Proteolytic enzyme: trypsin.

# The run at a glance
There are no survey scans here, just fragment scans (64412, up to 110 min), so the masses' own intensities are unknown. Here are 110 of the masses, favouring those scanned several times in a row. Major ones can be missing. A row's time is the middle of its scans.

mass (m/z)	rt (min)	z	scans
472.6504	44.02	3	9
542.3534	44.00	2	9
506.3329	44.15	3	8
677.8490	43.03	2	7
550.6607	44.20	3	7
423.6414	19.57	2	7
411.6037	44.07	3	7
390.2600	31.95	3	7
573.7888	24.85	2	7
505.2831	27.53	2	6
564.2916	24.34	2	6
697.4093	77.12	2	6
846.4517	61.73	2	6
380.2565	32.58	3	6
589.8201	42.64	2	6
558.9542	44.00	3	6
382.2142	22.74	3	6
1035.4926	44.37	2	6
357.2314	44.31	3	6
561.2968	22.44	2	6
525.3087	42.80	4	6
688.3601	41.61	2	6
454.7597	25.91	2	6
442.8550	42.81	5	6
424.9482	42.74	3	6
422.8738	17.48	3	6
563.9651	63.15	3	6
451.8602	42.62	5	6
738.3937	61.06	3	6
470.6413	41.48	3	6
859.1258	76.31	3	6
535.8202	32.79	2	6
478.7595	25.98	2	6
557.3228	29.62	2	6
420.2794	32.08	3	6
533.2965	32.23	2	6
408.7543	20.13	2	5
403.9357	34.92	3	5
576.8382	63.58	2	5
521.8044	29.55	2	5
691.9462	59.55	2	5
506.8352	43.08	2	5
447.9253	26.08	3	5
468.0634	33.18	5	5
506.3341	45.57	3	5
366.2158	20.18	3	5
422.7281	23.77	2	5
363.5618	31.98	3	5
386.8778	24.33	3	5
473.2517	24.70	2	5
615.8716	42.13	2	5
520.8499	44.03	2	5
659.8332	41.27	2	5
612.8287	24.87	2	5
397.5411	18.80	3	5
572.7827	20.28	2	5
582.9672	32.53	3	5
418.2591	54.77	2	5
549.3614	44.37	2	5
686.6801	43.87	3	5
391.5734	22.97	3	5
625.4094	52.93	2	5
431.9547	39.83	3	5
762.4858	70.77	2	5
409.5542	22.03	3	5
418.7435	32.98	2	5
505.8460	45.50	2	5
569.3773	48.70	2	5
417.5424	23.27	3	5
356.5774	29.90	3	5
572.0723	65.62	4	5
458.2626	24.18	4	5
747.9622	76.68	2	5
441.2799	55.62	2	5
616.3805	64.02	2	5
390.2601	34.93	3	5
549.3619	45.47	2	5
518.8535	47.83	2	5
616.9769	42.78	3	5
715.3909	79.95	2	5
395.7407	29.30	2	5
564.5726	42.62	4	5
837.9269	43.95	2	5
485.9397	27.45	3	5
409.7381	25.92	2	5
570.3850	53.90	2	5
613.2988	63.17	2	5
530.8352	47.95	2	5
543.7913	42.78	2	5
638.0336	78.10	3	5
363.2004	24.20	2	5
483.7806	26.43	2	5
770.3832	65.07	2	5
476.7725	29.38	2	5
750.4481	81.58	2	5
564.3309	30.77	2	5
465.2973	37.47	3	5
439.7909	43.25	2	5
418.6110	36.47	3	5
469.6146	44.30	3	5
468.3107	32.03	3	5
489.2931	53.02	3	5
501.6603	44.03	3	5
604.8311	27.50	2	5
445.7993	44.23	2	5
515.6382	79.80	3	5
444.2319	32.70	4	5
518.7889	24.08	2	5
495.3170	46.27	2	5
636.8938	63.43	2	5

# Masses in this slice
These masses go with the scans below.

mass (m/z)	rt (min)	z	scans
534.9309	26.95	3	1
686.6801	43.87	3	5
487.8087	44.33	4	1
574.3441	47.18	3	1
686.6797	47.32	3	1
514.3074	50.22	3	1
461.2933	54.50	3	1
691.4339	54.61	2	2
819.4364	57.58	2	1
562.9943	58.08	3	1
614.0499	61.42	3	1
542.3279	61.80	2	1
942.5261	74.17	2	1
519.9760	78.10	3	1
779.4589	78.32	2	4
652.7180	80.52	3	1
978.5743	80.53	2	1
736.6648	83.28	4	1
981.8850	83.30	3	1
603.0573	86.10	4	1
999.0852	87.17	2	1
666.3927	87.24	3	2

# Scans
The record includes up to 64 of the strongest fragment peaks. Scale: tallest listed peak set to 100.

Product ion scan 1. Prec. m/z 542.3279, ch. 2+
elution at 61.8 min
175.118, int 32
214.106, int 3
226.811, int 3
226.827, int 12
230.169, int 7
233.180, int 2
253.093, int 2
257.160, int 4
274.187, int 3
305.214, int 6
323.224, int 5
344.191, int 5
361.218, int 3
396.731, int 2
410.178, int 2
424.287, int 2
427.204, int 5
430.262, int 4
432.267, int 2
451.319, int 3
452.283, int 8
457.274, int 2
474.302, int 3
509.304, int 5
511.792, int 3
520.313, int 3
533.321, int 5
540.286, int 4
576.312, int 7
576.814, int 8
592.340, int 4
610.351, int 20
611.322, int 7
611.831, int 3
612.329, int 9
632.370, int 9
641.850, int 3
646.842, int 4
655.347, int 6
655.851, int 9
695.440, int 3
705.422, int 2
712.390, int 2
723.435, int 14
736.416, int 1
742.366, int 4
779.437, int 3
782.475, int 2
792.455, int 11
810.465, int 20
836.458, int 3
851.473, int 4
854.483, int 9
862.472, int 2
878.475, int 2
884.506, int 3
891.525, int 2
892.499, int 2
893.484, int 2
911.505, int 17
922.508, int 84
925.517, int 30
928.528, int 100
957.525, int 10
Assigned peaks:
175.118 → y1
274.187 → y2
361.218 → y3
474.302 → y4
632.370 → y6
452.283 → b1
509.304 → b2
610.351 → b3
723.435 → b4
810.465 → b5
257.160 → y2-NH3
344.191 → y3-NH3
457.274 → y4-NH3
592.340 → b3-H2O
705.422 → b4-H2O
792.455 → b5-H2O
891.525 → b6-H2O
424.287 → a1
695.440 → a4
782.475 → a5
533.321 → precursor-H2O++
305.214 → intact tag
Leading candidate: [TMTpro]-FGTLSVR (prob. 99%)

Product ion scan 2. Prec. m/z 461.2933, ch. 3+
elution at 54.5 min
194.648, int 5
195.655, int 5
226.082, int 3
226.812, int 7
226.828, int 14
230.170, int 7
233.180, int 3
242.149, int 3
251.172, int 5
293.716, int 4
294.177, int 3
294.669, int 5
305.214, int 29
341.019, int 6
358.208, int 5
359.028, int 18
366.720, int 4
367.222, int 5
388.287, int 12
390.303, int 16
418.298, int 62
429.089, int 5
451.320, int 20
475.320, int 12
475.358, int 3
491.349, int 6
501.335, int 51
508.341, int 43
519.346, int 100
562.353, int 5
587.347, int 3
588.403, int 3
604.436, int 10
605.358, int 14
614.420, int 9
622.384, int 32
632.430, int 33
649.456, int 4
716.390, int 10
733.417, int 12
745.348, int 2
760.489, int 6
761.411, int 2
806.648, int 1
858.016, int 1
Assigned peaks:
451.320 → y1
508.341 → y2
622.384 → y3
418.298 → b1
519.346 → b2
632.430 → b3
760.489 → b4
605.358 → y3-NH3
733.417 → y4-NH3
501.335 → b2-H2O
614.420 → b3-H2O
390.303 → a1
491.349 → a2
604.436 → a3
242.149 → int LQ
305.214 → intact tag
Leading candidate: [TMTpro]-ITLQNGK[TMTpro] (prob. 98%)

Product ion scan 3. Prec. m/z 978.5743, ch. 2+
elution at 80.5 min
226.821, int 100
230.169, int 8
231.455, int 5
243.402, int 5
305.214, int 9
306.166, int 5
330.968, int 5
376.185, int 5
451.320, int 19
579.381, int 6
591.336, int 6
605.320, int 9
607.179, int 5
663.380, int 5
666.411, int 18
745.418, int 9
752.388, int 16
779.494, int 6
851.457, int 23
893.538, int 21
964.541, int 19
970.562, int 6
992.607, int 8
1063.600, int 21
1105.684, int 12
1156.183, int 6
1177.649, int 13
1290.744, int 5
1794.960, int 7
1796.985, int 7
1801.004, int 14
Assigned peaks:
451.320 → y1
579.381 → y2
666.411 → y3
779.494 → y4
893.538 → y5
992.607 → y6
1105.684 → y7
605.320 → b3
752.388 → b4
851.457 → b5
964.541 → b6
1063.600 → b7
1177.649 → b8
1290.744 → b9
376.185 → int EFV
305.214 → intact tag
Leading candidate: [TMTpro]-GNEFVLVNLSQK[TMTpro] (prob. 99%)

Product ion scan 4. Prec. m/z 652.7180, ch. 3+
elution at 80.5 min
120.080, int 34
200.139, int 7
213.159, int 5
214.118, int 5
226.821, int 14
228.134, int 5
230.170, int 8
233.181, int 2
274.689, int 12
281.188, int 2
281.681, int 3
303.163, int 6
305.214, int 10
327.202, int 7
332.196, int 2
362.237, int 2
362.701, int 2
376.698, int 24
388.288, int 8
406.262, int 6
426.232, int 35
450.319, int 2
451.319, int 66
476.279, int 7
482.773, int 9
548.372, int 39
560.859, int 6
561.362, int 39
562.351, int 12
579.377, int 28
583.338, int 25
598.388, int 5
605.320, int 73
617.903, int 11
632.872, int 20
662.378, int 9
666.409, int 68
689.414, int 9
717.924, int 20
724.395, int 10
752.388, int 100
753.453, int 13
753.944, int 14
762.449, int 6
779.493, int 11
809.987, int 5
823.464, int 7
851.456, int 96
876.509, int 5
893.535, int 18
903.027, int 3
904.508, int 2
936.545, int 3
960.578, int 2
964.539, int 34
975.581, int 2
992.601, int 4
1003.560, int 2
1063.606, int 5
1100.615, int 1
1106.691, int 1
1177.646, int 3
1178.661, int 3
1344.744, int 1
Same neutral mass as scan 3, at another charge and at about the same time. Recurring here: scan 3's b7, b8, y1, y2, y3, y4, y5 and y6.
Assigned peaks:
451.319 → y1
579.377 → y2
666.409 → y3
779.493 → y4
893.535 → y5
992.601 → y6
362.237 → b1
476.279 → b2
605.320 → b3
752.388 → b4
851.456 → b5
964.539 → b6
1063.606 → b7
1177.646 → b8
562.351 → y2-NH3
281.681 → y2-NH3++
876.509 → y5-NH3
975.581 → y6-NH3
724.395 → a4
823.464 → a5
936.545 → a6
200.139 → int NL-CO
213.159 → int VL
214.118 → int VN
228.134 → int NL
327.202 → int LVN
120.080 → F immonium
305.214 → intact tag
Leading candidate: [TMTpro]-GNEFVLVNLSQK[TMTpro] (prob. 99%)

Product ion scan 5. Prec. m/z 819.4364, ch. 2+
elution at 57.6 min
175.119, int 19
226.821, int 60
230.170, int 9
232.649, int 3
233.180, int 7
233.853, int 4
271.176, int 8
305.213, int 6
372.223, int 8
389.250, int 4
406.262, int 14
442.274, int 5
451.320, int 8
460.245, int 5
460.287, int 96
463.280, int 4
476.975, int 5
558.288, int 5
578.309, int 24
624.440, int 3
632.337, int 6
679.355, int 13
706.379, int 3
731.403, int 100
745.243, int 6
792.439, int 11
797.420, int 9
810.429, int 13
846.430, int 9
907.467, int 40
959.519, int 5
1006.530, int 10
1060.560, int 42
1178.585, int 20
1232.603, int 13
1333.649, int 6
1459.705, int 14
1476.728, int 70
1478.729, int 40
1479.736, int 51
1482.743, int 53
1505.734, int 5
Assigned peaks:
175.119 → y1
389.250 → y3
460.287 → y4
632.337 → y6
731.403 → y7
846.430 → y8
959.519 → y9
1060.560 → y10
1232.603 → y12
406.262 → b1
463.280 → b2
578.309 → b3
679.355 → b4
792.439 → b5
907.467 → b6
1006.530 → b7
1178.585 → b9
271.176 → y2-NH3
372.223 → y3-NH3
442.274 → y4-H2O
558.288 → y5-NH3
810.429 → precursor-H2O++
305.213 → intact tag
Leading candidate: [TMTpro]-TGDTIDVGDATLR (prob. 99%)

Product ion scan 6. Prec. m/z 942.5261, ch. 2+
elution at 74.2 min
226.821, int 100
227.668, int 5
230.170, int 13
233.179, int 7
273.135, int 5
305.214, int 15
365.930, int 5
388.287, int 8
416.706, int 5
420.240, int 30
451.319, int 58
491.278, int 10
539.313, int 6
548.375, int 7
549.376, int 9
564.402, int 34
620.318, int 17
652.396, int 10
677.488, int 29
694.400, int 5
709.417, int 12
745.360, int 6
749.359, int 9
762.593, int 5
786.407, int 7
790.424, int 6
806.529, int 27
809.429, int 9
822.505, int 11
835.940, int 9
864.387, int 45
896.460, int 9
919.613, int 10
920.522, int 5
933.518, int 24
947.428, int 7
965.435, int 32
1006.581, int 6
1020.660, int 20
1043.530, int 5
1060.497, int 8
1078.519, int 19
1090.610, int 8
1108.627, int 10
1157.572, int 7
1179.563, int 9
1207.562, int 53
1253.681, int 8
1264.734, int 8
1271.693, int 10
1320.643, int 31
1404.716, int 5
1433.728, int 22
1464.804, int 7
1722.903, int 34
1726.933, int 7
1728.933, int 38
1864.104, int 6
Assigned peaks:
451.319 → y1
564.402 → y2
677.488 → y3
806.529 → y4
919.613 → y5
1020.660 → y6
1264.734 → y8
1464.804 → y10
420.240 → b1
491.278 → b2
620.318 → b3
749.359 → b4
864.387 → b5
965.435 → b6
1078.519 → b7
1207.562 → b8
1320.643 → b9
1433.728 → b10
947.428 → b6-H2O
1179.563 → a8
933.518 → precursor-H2O++
305.214 → intact tag
Leading candidate: [TMTpro]-DAEEDTIEILK[TMTpro] (prob. 99%)
Probably co-isolated: [TMTpro]-AYLGLQGTYHYVNFSDENK[TMTpro] [z=3] - b2 539.313, b3 652.396, y3 694.400, b4 709.417, y4 809.429, b5 822.505, y5 896.460, y6 1043.530, b8 1108.627, y7 1157.572, b9 1271.693

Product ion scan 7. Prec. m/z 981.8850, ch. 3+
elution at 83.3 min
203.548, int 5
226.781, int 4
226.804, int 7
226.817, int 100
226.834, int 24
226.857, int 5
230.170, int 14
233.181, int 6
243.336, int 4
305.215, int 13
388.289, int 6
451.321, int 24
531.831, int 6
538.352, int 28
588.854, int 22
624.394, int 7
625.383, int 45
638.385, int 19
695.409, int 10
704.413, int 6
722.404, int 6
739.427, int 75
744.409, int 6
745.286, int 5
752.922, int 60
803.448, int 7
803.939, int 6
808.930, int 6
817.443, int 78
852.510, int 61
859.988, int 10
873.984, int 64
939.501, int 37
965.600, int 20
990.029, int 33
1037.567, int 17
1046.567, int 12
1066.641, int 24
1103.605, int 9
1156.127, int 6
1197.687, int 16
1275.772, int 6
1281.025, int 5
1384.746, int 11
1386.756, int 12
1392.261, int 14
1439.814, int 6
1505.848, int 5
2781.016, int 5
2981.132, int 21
Assigned peaks:
451.321 → y1
538.352 → y2
625.383 → y3
739.427 → y4
852.510 → y5
965.600 → y6
1066.641 → y7
1197.687 → y8
1439.814 → y10
531.831 → b4++
588.854 → b5++
1275.772 → b6
638.385 → b6++
695.409 → b7++
752.922 → b8++
817.443 → b9++
873.984 → b10++
939.501 → b11++
990.029 → b12++
1046.567 → b13++
722.404 → y4-NH3
744.409 → b8-NH3++
808.930 → b9-NH3++
1037.567 → b13-H2O++
305.215 → intact tag
Leading candidate: [TMTpro]-PNNK[TMTpro]NVNDELMTLLNSSK[TMTpro] (prob. 99%)

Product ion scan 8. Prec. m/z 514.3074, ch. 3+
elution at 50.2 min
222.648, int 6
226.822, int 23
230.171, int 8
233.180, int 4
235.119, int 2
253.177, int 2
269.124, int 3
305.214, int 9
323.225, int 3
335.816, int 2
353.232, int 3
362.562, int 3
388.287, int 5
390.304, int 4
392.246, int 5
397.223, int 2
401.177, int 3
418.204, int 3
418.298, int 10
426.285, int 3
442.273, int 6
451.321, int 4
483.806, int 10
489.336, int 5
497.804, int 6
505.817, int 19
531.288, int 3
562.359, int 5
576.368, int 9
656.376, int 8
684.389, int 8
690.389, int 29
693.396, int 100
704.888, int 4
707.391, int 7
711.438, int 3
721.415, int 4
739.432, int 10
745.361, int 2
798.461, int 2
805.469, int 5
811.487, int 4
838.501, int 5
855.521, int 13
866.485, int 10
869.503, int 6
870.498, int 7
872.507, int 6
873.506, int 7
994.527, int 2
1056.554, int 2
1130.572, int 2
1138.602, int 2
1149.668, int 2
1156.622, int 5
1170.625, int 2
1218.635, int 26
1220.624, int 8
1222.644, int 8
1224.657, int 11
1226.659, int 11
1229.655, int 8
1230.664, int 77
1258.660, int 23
Assigned peaks:
418.204 → y3
531.288 → y4
1149.668 → y6
392.246 → b1
505.817 → b3++
562.359 → b4++
401.177 → y3-NH3
305.214 → intact tag
Leading candidate: [TMTpro]-SWK[TMTpro]LNER (prob. 80%) / other (prob. 20%)

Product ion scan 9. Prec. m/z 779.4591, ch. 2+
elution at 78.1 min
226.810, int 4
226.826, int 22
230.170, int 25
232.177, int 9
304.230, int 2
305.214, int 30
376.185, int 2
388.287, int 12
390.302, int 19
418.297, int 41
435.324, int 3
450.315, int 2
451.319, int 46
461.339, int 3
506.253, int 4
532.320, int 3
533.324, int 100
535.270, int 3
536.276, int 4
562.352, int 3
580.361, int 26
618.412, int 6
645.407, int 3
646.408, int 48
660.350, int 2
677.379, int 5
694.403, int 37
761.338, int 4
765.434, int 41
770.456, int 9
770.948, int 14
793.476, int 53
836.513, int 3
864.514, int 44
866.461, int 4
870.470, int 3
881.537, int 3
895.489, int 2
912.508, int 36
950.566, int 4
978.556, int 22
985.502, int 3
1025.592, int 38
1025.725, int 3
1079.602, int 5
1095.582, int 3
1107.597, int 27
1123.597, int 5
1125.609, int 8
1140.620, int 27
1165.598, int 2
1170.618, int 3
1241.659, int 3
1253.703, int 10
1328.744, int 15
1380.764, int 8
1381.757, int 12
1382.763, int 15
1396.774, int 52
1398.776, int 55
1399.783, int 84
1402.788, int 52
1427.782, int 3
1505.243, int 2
Assigned peaks:
451.319 → y1
580.361 → y2
694.403 → y3
765.434 → y4
912.508 → y5
1025.592 → y6
1140.620 → y7
418.297 → b1
533.324 → b2
646.408 → b3
793.476 → b4
864.514 → b5
978.556 → b6
1107.597 → b7
562.352 → y2-H2O
677.379 → y3-NH3
895.489 → y5-NH3
1123.597 → y7-NH3
390.302 → a1
618.412 → a3
836.513 → a5
950.566 → a6
1079.602 → a7
770.456 → precursor-H2O++
770.948 → precursor-NH3++
376.185 → int DLF
305.214 → intact tag
Leading candidate: [TMTpro]-LDLFANEK[TMTpro] (prob. 99%)

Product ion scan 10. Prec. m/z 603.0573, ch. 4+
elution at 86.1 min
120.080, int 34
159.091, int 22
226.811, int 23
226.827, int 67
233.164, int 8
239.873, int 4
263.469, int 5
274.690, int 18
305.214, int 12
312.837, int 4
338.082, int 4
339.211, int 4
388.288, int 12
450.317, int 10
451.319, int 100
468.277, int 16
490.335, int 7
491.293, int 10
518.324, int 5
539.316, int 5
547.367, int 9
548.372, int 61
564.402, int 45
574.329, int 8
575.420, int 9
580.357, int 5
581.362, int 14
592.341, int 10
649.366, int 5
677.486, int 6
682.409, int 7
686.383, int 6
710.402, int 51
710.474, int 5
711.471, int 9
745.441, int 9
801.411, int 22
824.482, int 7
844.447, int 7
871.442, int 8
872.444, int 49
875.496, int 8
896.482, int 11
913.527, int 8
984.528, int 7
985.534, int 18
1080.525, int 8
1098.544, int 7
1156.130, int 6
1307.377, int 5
Assigned peaks: -
Leading candidate: no peptide assigned
Seems to contain ions of: [TMTpro]-FSFDAIFEPK[TMTpro] [z=3] - y1 451.319, b2 539.316, y2 548.372, b3 686.383, b4 801.411, y4 824.482, b5 872.444, b6 985.534

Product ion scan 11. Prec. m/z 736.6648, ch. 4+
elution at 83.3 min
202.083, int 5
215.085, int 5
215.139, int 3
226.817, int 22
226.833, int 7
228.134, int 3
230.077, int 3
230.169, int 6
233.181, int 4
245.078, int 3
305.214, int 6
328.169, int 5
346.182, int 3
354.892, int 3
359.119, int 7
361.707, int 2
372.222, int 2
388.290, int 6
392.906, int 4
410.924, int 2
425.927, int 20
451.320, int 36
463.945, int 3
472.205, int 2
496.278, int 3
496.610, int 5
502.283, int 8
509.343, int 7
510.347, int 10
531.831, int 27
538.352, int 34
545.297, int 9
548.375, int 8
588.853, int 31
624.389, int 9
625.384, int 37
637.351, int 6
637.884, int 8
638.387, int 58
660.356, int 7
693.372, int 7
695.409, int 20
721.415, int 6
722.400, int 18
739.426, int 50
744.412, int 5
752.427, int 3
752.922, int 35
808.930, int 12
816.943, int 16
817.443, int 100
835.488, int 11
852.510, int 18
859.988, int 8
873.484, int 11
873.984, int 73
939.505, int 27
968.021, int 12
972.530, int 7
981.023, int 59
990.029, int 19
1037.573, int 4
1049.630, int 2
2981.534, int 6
Same neutral mass as scan 7, at another charge and at about the same time. Shared peaks include scan 7's b10++, b11++, b12++, y1, y2, y3, y4 and y5.
Assigned peaks:
451.320 → y1
538.352 → y2
625.384 → y3
739.426 → y4
852.510 → y5
531.831 → b4++
588.853 → b5++
638.387 → b6++
695.409 → b7++
752.922 → b8++
817.443 → b9++
873.984 → b10++
939.505 → b11++
990.029 → b12++
721.415 → y4-H2O
722.400 → y4-NH3
361.707 → y4-NH3++
835.488 → y5-NH3
744.412 → b8-NH3++
808.930 → b9-NH3++
981.023 → b12-H2O++
1037.573 → b13-H2O++
202.083 → int NS
215.139 → int TL
228.134 → int LN
230.077 → int ND
245.078 → int DE
328.169 → int LMT-H2O
346.182 → int LMT
359.119 → int NDE
472.205 → int NDEL
305.214 → intact tag
Leading candidate: [TMTpro]-PNNK[TMTpro]NVNDELMTLLNSSK[TMTpro] (prob. 99%)

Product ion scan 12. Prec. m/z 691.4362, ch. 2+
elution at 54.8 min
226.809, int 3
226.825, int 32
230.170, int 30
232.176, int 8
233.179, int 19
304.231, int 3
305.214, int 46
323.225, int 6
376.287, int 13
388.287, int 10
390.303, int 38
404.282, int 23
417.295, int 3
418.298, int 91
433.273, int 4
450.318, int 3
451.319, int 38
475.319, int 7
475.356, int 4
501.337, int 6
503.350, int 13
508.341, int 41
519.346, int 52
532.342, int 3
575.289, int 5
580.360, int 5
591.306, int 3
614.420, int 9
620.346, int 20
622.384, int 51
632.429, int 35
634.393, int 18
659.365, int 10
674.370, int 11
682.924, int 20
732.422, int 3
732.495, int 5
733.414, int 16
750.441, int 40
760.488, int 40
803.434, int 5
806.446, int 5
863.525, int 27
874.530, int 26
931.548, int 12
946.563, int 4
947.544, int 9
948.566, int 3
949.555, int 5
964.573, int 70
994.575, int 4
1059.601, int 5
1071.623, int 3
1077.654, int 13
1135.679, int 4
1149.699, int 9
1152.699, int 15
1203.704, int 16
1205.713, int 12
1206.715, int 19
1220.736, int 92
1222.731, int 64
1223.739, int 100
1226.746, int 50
Same neutral mass as scan 2, in a different charge state and at about the same time. The peaks in common include scan 2's b1, b2, b3, b4, y1, y2 and y3.
Assigned peaks:
451.319 → y1
508.341 → y2
622.384 → y3
750.441 → y4
863.525 → y5
964.573 → y6
418.298 → b1
519.346 → b2
632.429 → b3
760.488 → b4
874.530 → b5
931.548 → b6
733.414 → y4-NH3
946.563 → y6-H2O
947.544 → y6-NH3
501.337 → b2-H2O
614.420 → b3-H2O
390.303 → a1
732.495 → a4
682.924 → precursor-NH3++
305.214 → intact tag
Leading candidate: [TMTpro]-ITLQNGK[TMTpro] (prob. 99%)

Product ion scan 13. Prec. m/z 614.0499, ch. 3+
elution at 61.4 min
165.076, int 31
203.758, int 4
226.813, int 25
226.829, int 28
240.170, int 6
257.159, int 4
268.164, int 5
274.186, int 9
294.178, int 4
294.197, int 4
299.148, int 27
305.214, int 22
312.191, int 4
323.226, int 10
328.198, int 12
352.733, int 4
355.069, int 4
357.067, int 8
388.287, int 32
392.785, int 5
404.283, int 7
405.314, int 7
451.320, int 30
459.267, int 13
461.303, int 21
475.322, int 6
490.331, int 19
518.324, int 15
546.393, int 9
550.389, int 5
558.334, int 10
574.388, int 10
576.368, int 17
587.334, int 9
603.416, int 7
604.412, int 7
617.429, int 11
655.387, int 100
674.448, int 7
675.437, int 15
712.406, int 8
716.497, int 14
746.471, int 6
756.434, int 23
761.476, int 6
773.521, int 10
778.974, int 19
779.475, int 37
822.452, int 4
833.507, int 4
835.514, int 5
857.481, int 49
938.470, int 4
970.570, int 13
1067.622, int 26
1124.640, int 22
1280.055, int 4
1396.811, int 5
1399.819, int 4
Assigned peaks:
459.267 → y5
558.334 → y6
655.387 → y7
328.198 → y7++
756.434 → y8
857.481 → y9
970.570 → y10
1067.622 → y11
1124.640 → y12
778.974 → y13++
835.514 → y14++
716.497 → b4
773.521 → b5
833.507 → b15++
268.164 → int GPL
294.178 → int PLT-H2O
312.191 → int PLT
603.416 → int IK[TMTpro]G
617.429 → int AIK[TMTpro]
674.448 → int AIK[TMTpro]G
305.214 → intact tag
Leading candidate: VAIK[TMTpro]GPLTTPVGGGIR (prob. 99%)

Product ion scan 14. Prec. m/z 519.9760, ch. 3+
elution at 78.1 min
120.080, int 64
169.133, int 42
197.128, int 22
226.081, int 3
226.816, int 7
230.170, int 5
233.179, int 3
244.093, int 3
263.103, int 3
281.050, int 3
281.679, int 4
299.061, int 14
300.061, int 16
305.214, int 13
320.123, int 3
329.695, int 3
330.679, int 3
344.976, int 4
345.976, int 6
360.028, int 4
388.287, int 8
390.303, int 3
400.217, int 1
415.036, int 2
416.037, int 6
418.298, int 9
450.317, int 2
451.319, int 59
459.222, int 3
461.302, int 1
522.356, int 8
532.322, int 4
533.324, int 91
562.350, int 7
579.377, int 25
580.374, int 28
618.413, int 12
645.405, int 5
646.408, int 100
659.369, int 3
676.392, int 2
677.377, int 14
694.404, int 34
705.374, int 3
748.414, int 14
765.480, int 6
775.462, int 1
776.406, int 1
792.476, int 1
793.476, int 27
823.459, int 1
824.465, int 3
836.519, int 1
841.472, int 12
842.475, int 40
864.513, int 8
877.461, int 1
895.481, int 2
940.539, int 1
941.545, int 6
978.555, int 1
Same neutral mass as scan 9, in a different charge state and at about the same time. Shared peaks include that scan's b1, b2, b3, b4, b5, b6, y1 and y3.
Assigned peaks:
451.319 → y1
694.404 → y3
418.298 → b1
533.324 → b2
646.408 → b3
793.476 → b4
864.513 → b5
978.555 → b6
562.350 → y2-H2O
281.679 → y2-H2O++
676.392 → y3-H2O
677.377 → y3-NH3
748.414 → y4-NH3
895.481 → y5-NH3
775.462 → b4-H2O
390.303 → a1
618.413 → a3
765.480 → a4
836.519 → a5
226.081 → int NE-H2O
244.093 → int NE
120.080 → F immonium
305.214 → intact tag
Leading candidate: [TMTpro]-LDLFANEK[TMTpro] (prob. 99%)

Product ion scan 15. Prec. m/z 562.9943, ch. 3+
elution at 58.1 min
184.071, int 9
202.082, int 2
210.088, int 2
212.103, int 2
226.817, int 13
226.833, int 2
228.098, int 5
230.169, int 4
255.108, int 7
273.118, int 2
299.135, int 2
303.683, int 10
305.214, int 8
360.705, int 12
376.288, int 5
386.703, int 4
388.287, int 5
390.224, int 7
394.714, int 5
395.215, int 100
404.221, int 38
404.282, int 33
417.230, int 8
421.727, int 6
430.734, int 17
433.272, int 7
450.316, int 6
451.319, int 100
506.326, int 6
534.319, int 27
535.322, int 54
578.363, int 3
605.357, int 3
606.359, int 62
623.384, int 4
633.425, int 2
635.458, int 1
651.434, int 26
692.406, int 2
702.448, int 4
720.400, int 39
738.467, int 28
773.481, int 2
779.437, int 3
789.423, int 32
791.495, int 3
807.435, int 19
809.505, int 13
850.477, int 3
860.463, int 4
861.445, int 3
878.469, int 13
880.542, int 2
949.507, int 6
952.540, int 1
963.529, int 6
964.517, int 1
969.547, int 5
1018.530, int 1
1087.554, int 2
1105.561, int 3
Assigned peaks:
451.319 → y1
651.434 → y3
738.467 → y4
809.505 → y5
880.542 → y6
404.282 → b1
535.322 → b2
606.359 → b3
720.400 → b4
807.435 → b5
878.469 → b6
949.507 → b7
633.425 → y3-H2O
791.495 → y5-H2O
789.423 → b5-H2O
860.463 → b6-H2O
861.445 → b6-NH3
1018.530 → b8-H2O
1105.561 → b9-H2O
376.288 → a1
578.363 → a3
692.406 → a4
779.437 → a5
850.477 → a6
184.071 → int NS-H2O
202.082 → int NS
255.108 → int ANS-H2O
273.118 → int ANS
305.214 → intact tag
Leading candidate: [TMTpro]-VMANSAASSLK[TMTpro] (prob. 99%)

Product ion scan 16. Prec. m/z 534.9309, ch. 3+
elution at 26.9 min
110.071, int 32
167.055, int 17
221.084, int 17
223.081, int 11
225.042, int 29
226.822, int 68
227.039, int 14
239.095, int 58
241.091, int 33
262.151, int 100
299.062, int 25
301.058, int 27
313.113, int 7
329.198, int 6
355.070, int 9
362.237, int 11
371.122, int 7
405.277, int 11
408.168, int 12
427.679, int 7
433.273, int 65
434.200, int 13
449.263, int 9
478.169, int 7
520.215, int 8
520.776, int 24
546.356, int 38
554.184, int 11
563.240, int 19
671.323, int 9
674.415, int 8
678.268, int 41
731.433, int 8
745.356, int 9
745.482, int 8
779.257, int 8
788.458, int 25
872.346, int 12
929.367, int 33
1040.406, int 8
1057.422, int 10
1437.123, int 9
Assigned peaks:
262.151 → y2
434.200 → y4
563.240 → y5
678.268 → y6
408.168 → y7++
872.346 → y8
929.367 → y9
1057.422 → y10
362.237 → b1
433.273 → b2
546.356 → b3
674.415 → b4
731.433 → b5
788.458 → b6
520.776 → b8++
671.323 → b11++
1040.406 → y10-NH3
520.215 → y10-H2O++
405.277 → a2
110.071 → H immonium
Leading candidate: [TMTpro]-GALQGGHDEGDSR (prob. 99%)

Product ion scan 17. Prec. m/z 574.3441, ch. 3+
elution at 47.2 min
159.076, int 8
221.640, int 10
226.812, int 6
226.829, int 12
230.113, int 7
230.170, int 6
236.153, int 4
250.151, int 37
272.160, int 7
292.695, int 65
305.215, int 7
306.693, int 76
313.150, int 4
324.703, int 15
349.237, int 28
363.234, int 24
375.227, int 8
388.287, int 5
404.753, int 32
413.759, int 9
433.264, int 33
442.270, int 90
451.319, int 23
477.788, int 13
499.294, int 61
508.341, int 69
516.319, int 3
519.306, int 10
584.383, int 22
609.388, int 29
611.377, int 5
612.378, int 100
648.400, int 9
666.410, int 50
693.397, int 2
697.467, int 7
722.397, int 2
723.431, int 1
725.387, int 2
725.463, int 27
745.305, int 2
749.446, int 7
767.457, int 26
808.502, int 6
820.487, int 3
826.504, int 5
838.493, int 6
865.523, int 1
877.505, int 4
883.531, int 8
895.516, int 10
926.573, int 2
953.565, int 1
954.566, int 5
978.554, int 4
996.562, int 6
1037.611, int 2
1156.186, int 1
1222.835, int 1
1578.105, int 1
Assigned peaks:
451.319 → y1
508.341 → y2
609.388 → y3
666.410 → y4
767.457 → y5
838.493 → y6
895.516 → y7
996.562 → y8
442.270 → b1
221.640 → b1++
499.294 → b2
250.151 → b2++
612.378 → b3
306.693 → b3++
725.463 → b4
363.234 → b4++
826.504 → b5
413.759 → b5++
883.531 → b6
954.566 → b7
477.788 → b7++
648.400 → y4-H2O
324.703 → y4-H2O++
749.446 → y5-H2O
375.227 → y5-H2O++
820.487 → y6-H2O
877.505 → y7-H2O
978.554 → y8-H2O
808.502 → b5-H2O
404.753 → b5-H2O++
865.523 → b6-H2O
433.264 → b6-H2O++
1037.611 → b8-H2O
519.306 → b8-H2O++
584.383 → a3
697.467 → a4
926.573 → a7
159.076 → int TG
230.113 → int TGA
272.160 → int ITG
305.215 → intact tag
Leading candidate: [TMTpro]-HGLITGATGTGK[TMTpro] (prob. 99%)

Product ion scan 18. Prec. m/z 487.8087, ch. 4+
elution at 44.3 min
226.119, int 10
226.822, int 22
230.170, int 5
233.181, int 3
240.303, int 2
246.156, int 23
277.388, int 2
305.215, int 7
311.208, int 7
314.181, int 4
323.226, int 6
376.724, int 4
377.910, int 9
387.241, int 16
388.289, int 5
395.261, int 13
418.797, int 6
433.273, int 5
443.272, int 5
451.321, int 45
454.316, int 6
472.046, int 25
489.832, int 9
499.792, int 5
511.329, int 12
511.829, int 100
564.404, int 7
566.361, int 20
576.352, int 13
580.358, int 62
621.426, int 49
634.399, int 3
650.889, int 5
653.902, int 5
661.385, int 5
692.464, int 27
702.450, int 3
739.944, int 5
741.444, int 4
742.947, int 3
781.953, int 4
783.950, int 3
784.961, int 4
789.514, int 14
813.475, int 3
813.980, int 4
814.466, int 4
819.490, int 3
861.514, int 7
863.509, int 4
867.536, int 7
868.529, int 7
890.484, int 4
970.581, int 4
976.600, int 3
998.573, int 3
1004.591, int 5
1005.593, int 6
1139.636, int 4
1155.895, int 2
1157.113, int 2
Assigned peaks:
451.321 → y1
564.404 → y2
621.426 → y3
692.464 → y4
789.514 → y5
395.261 → y5++
418.797 → b2++
454.316 → b3++
511.829 → b4++
580.358 → b5++
387.241 → b5+++
443.272 → b7+++
226.119 → int PAG
305.215 → intact tag
Leading candidate: [TMTpro]-VK[TMTpro]ADHPAGIK[TMTpro] (prob. 99%)

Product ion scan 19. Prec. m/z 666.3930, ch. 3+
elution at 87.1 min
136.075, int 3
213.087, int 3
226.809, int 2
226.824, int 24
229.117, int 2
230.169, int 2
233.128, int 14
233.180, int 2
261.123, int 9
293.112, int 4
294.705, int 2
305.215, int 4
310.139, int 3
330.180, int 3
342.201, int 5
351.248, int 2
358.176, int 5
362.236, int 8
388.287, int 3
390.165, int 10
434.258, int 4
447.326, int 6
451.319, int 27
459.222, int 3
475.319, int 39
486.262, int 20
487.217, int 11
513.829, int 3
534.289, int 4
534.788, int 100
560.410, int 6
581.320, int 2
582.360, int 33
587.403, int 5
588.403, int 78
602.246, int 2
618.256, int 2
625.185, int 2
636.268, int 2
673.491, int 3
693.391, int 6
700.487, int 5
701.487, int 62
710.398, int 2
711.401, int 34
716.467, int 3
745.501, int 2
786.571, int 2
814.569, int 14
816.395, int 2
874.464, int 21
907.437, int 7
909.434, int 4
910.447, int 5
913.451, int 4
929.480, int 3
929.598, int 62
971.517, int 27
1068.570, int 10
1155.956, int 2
Assigned peaks:
451.319 → y1
582.360 → y2
711.401 → y3
874.464 → y4
971.517 → y5
486.262 → y5++
1068.570 → y6
534.788 → y6++
362.236 → b1
475.319 → b2
588.403 → b3
701.487 → b4
814.569 → b5
929.598 → b6
693.391 → y3-H2O
447.326 → a2
560.410 → a3
673.491 → a4
786.571 → a5
213.087 → int DP
229.117 → int ID
233.128 → int PY-CO
261.123 → int PY
293.112 → int YE
310.139 → int DPP
342.201 → int LID
358.176 → int PPY
390.165 → int PYE
487.217 → int PPYE
618.256 → int PPYEM
136.075 → Y immonium
305.215 → intact tag
Leading candidate: [TMTpro]-GLILIDPPYEMK[TMTpro] (prob. 99%)

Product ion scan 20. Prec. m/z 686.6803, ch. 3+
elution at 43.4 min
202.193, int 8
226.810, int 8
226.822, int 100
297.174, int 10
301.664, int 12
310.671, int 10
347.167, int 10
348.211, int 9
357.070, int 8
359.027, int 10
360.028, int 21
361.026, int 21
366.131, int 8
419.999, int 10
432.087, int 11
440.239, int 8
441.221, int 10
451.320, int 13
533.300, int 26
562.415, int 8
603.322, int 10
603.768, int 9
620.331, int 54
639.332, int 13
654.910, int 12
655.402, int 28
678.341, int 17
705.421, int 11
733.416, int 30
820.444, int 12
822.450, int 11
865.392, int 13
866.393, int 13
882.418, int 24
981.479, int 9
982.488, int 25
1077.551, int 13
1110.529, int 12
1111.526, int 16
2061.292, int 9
Assigned peaks:
440.239 → y3
639.332 → y5
882.418 → y7
981.479 → y8
1110.529 → y9
533.300 → b2
620.331 → b3
733.416 → b4
820.444 → b5
1077.551 → b7
865.392 → y7-NH3
705.421 → a4
866.393 → y7-NH3 M+1
1111.526 → y9 M+1
Leading candidate: [TMTpro]-NNSLSQEVQN[Deamidated]AQHQR (prob. 85%) / [TMTpro]-NNSLSQEVQ[Deamidated]NAQHQR (prob. 10%)

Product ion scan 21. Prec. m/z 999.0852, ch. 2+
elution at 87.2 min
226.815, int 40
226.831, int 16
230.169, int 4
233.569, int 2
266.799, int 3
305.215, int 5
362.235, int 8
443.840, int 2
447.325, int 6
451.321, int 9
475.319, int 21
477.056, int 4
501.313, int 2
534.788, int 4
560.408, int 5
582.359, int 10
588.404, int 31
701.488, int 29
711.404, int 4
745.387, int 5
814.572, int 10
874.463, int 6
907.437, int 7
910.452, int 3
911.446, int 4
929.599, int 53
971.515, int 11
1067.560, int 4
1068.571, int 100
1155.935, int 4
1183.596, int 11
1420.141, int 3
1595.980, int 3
Same neutral mass as scan 19, at another charge and at about the same time. The peaks in common include that scan's b6, y1, y2, y3, y4, y5, y6 and y6++.
Assigned peaks:
451.321 → y1
582.359 → y2
711.404 → y3
874.463 → y4
971.515 → y5
1068.571 → y6
534.788 → y6++
1183.596 → y7
362.235 → b1
475.319 → b2
588.404 → b3
701.488 → b4
814.572 → b5
929.599 → b6
447.325 → a2
560.408 → a3
305.215 → intact tag
Leading candidate: [TMTpro]-GLILIDPPYEMK[TMTpro] (prob. 99%)

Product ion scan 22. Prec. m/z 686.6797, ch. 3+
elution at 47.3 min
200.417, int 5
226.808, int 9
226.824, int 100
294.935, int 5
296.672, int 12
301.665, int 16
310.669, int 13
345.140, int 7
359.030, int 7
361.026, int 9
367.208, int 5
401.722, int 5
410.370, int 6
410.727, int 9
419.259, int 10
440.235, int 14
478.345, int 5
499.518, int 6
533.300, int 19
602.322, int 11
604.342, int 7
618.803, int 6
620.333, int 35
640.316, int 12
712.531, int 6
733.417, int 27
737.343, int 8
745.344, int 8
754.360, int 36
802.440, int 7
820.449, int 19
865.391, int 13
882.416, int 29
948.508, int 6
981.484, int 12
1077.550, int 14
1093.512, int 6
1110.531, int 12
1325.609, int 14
Same precursor as scan 20, but 4 min later. A modification may sit on another residue here, which would move the fragments between the two sites. Recurring here: that scan's b3, b4, b5, b7, y3, y7, y8 and y9.
Assigned peaks:
440.235 → y3
640.316 → y5
754.360 → y6
882.416 → y7
981.484 → y8
1110.531 → y9
1325.609 → y11
419.259 → b1
533.300 → b2
620.333 → b3
733.417 → b4
820.449 → b5
948.508 → b6
1077.550 → b7
865.391 → y7-NH3
1093.512 → y9-NH3
602.322 → b3-H2O
802.440 → b5-H2O
345.140 → int SQE
Leading candidate: [TMTpro]-NNSLSQEVQNAQ[Deamidated]HQR (prob. 95%)

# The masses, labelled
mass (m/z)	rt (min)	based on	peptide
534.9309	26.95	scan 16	[TMTpro]-GALQGGHDEGDSR
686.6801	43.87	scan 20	[TMTpro]-NNSLSQEVQN[Deamidated]AQHQR (site uncertain)
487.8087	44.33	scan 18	[TMTpro]-VK[TMTpro]ADHPAGIK[TMTpro]
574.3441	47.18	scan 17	[TMTpro]-HGLITGATGTGK[TMTpro]
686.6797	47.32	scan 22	[TMTpro]-NNSLSQEVQNAQ[Deamidated]HQR
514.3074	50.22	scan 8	[TMTpro]-SWK[TMTpro]LNER (uncertain)
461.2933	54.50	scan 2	[TMTpro]-ITLQNGK[TMTpro]
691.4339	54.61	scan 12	[TMTpro]-ITLQNGK[TMTpro]
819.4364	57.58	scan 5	[TMTpro]-TGDTIDVGDATLR
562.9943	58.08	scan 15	[TMTpro]-VMANSAASSLK[TMTpro]
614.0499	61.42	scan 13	VAIK[TMTpro]GPLTTPVGGGIR
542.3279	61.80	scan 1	[TMTpro]-FGTLSVR
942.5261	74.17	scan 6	[TMTpro]-DAEEDTIEILK[TMTpro]
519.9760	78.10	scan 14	[TMTpro]-LDLFANEK[TMTpro]
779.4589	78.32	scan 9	[TMTpro]-LDLFANEK[TMTpro]
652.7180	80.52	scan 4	[TMTpro]-GNEFVLVNLSQK[TMTpro]
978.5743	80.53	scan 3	[TMTpro]-GNEFVLVNLSQK[TMTpro]
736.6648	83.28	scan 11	[TMTpro]-PNNK[TMTpro]NVNDELMTLLNSSK[TMTpro]
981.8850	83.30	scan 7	[TMTpro]-PNNK[TMTpro]NVNDELMTLLNSSK[TMTpro]
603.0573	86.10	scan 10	unknown
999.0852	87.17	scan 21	[TMTpro]-GLILIDPPYEMK[TMTpro]
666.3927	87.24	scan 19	[TMTpro]-GLILIDPPYEMK[TMTpro]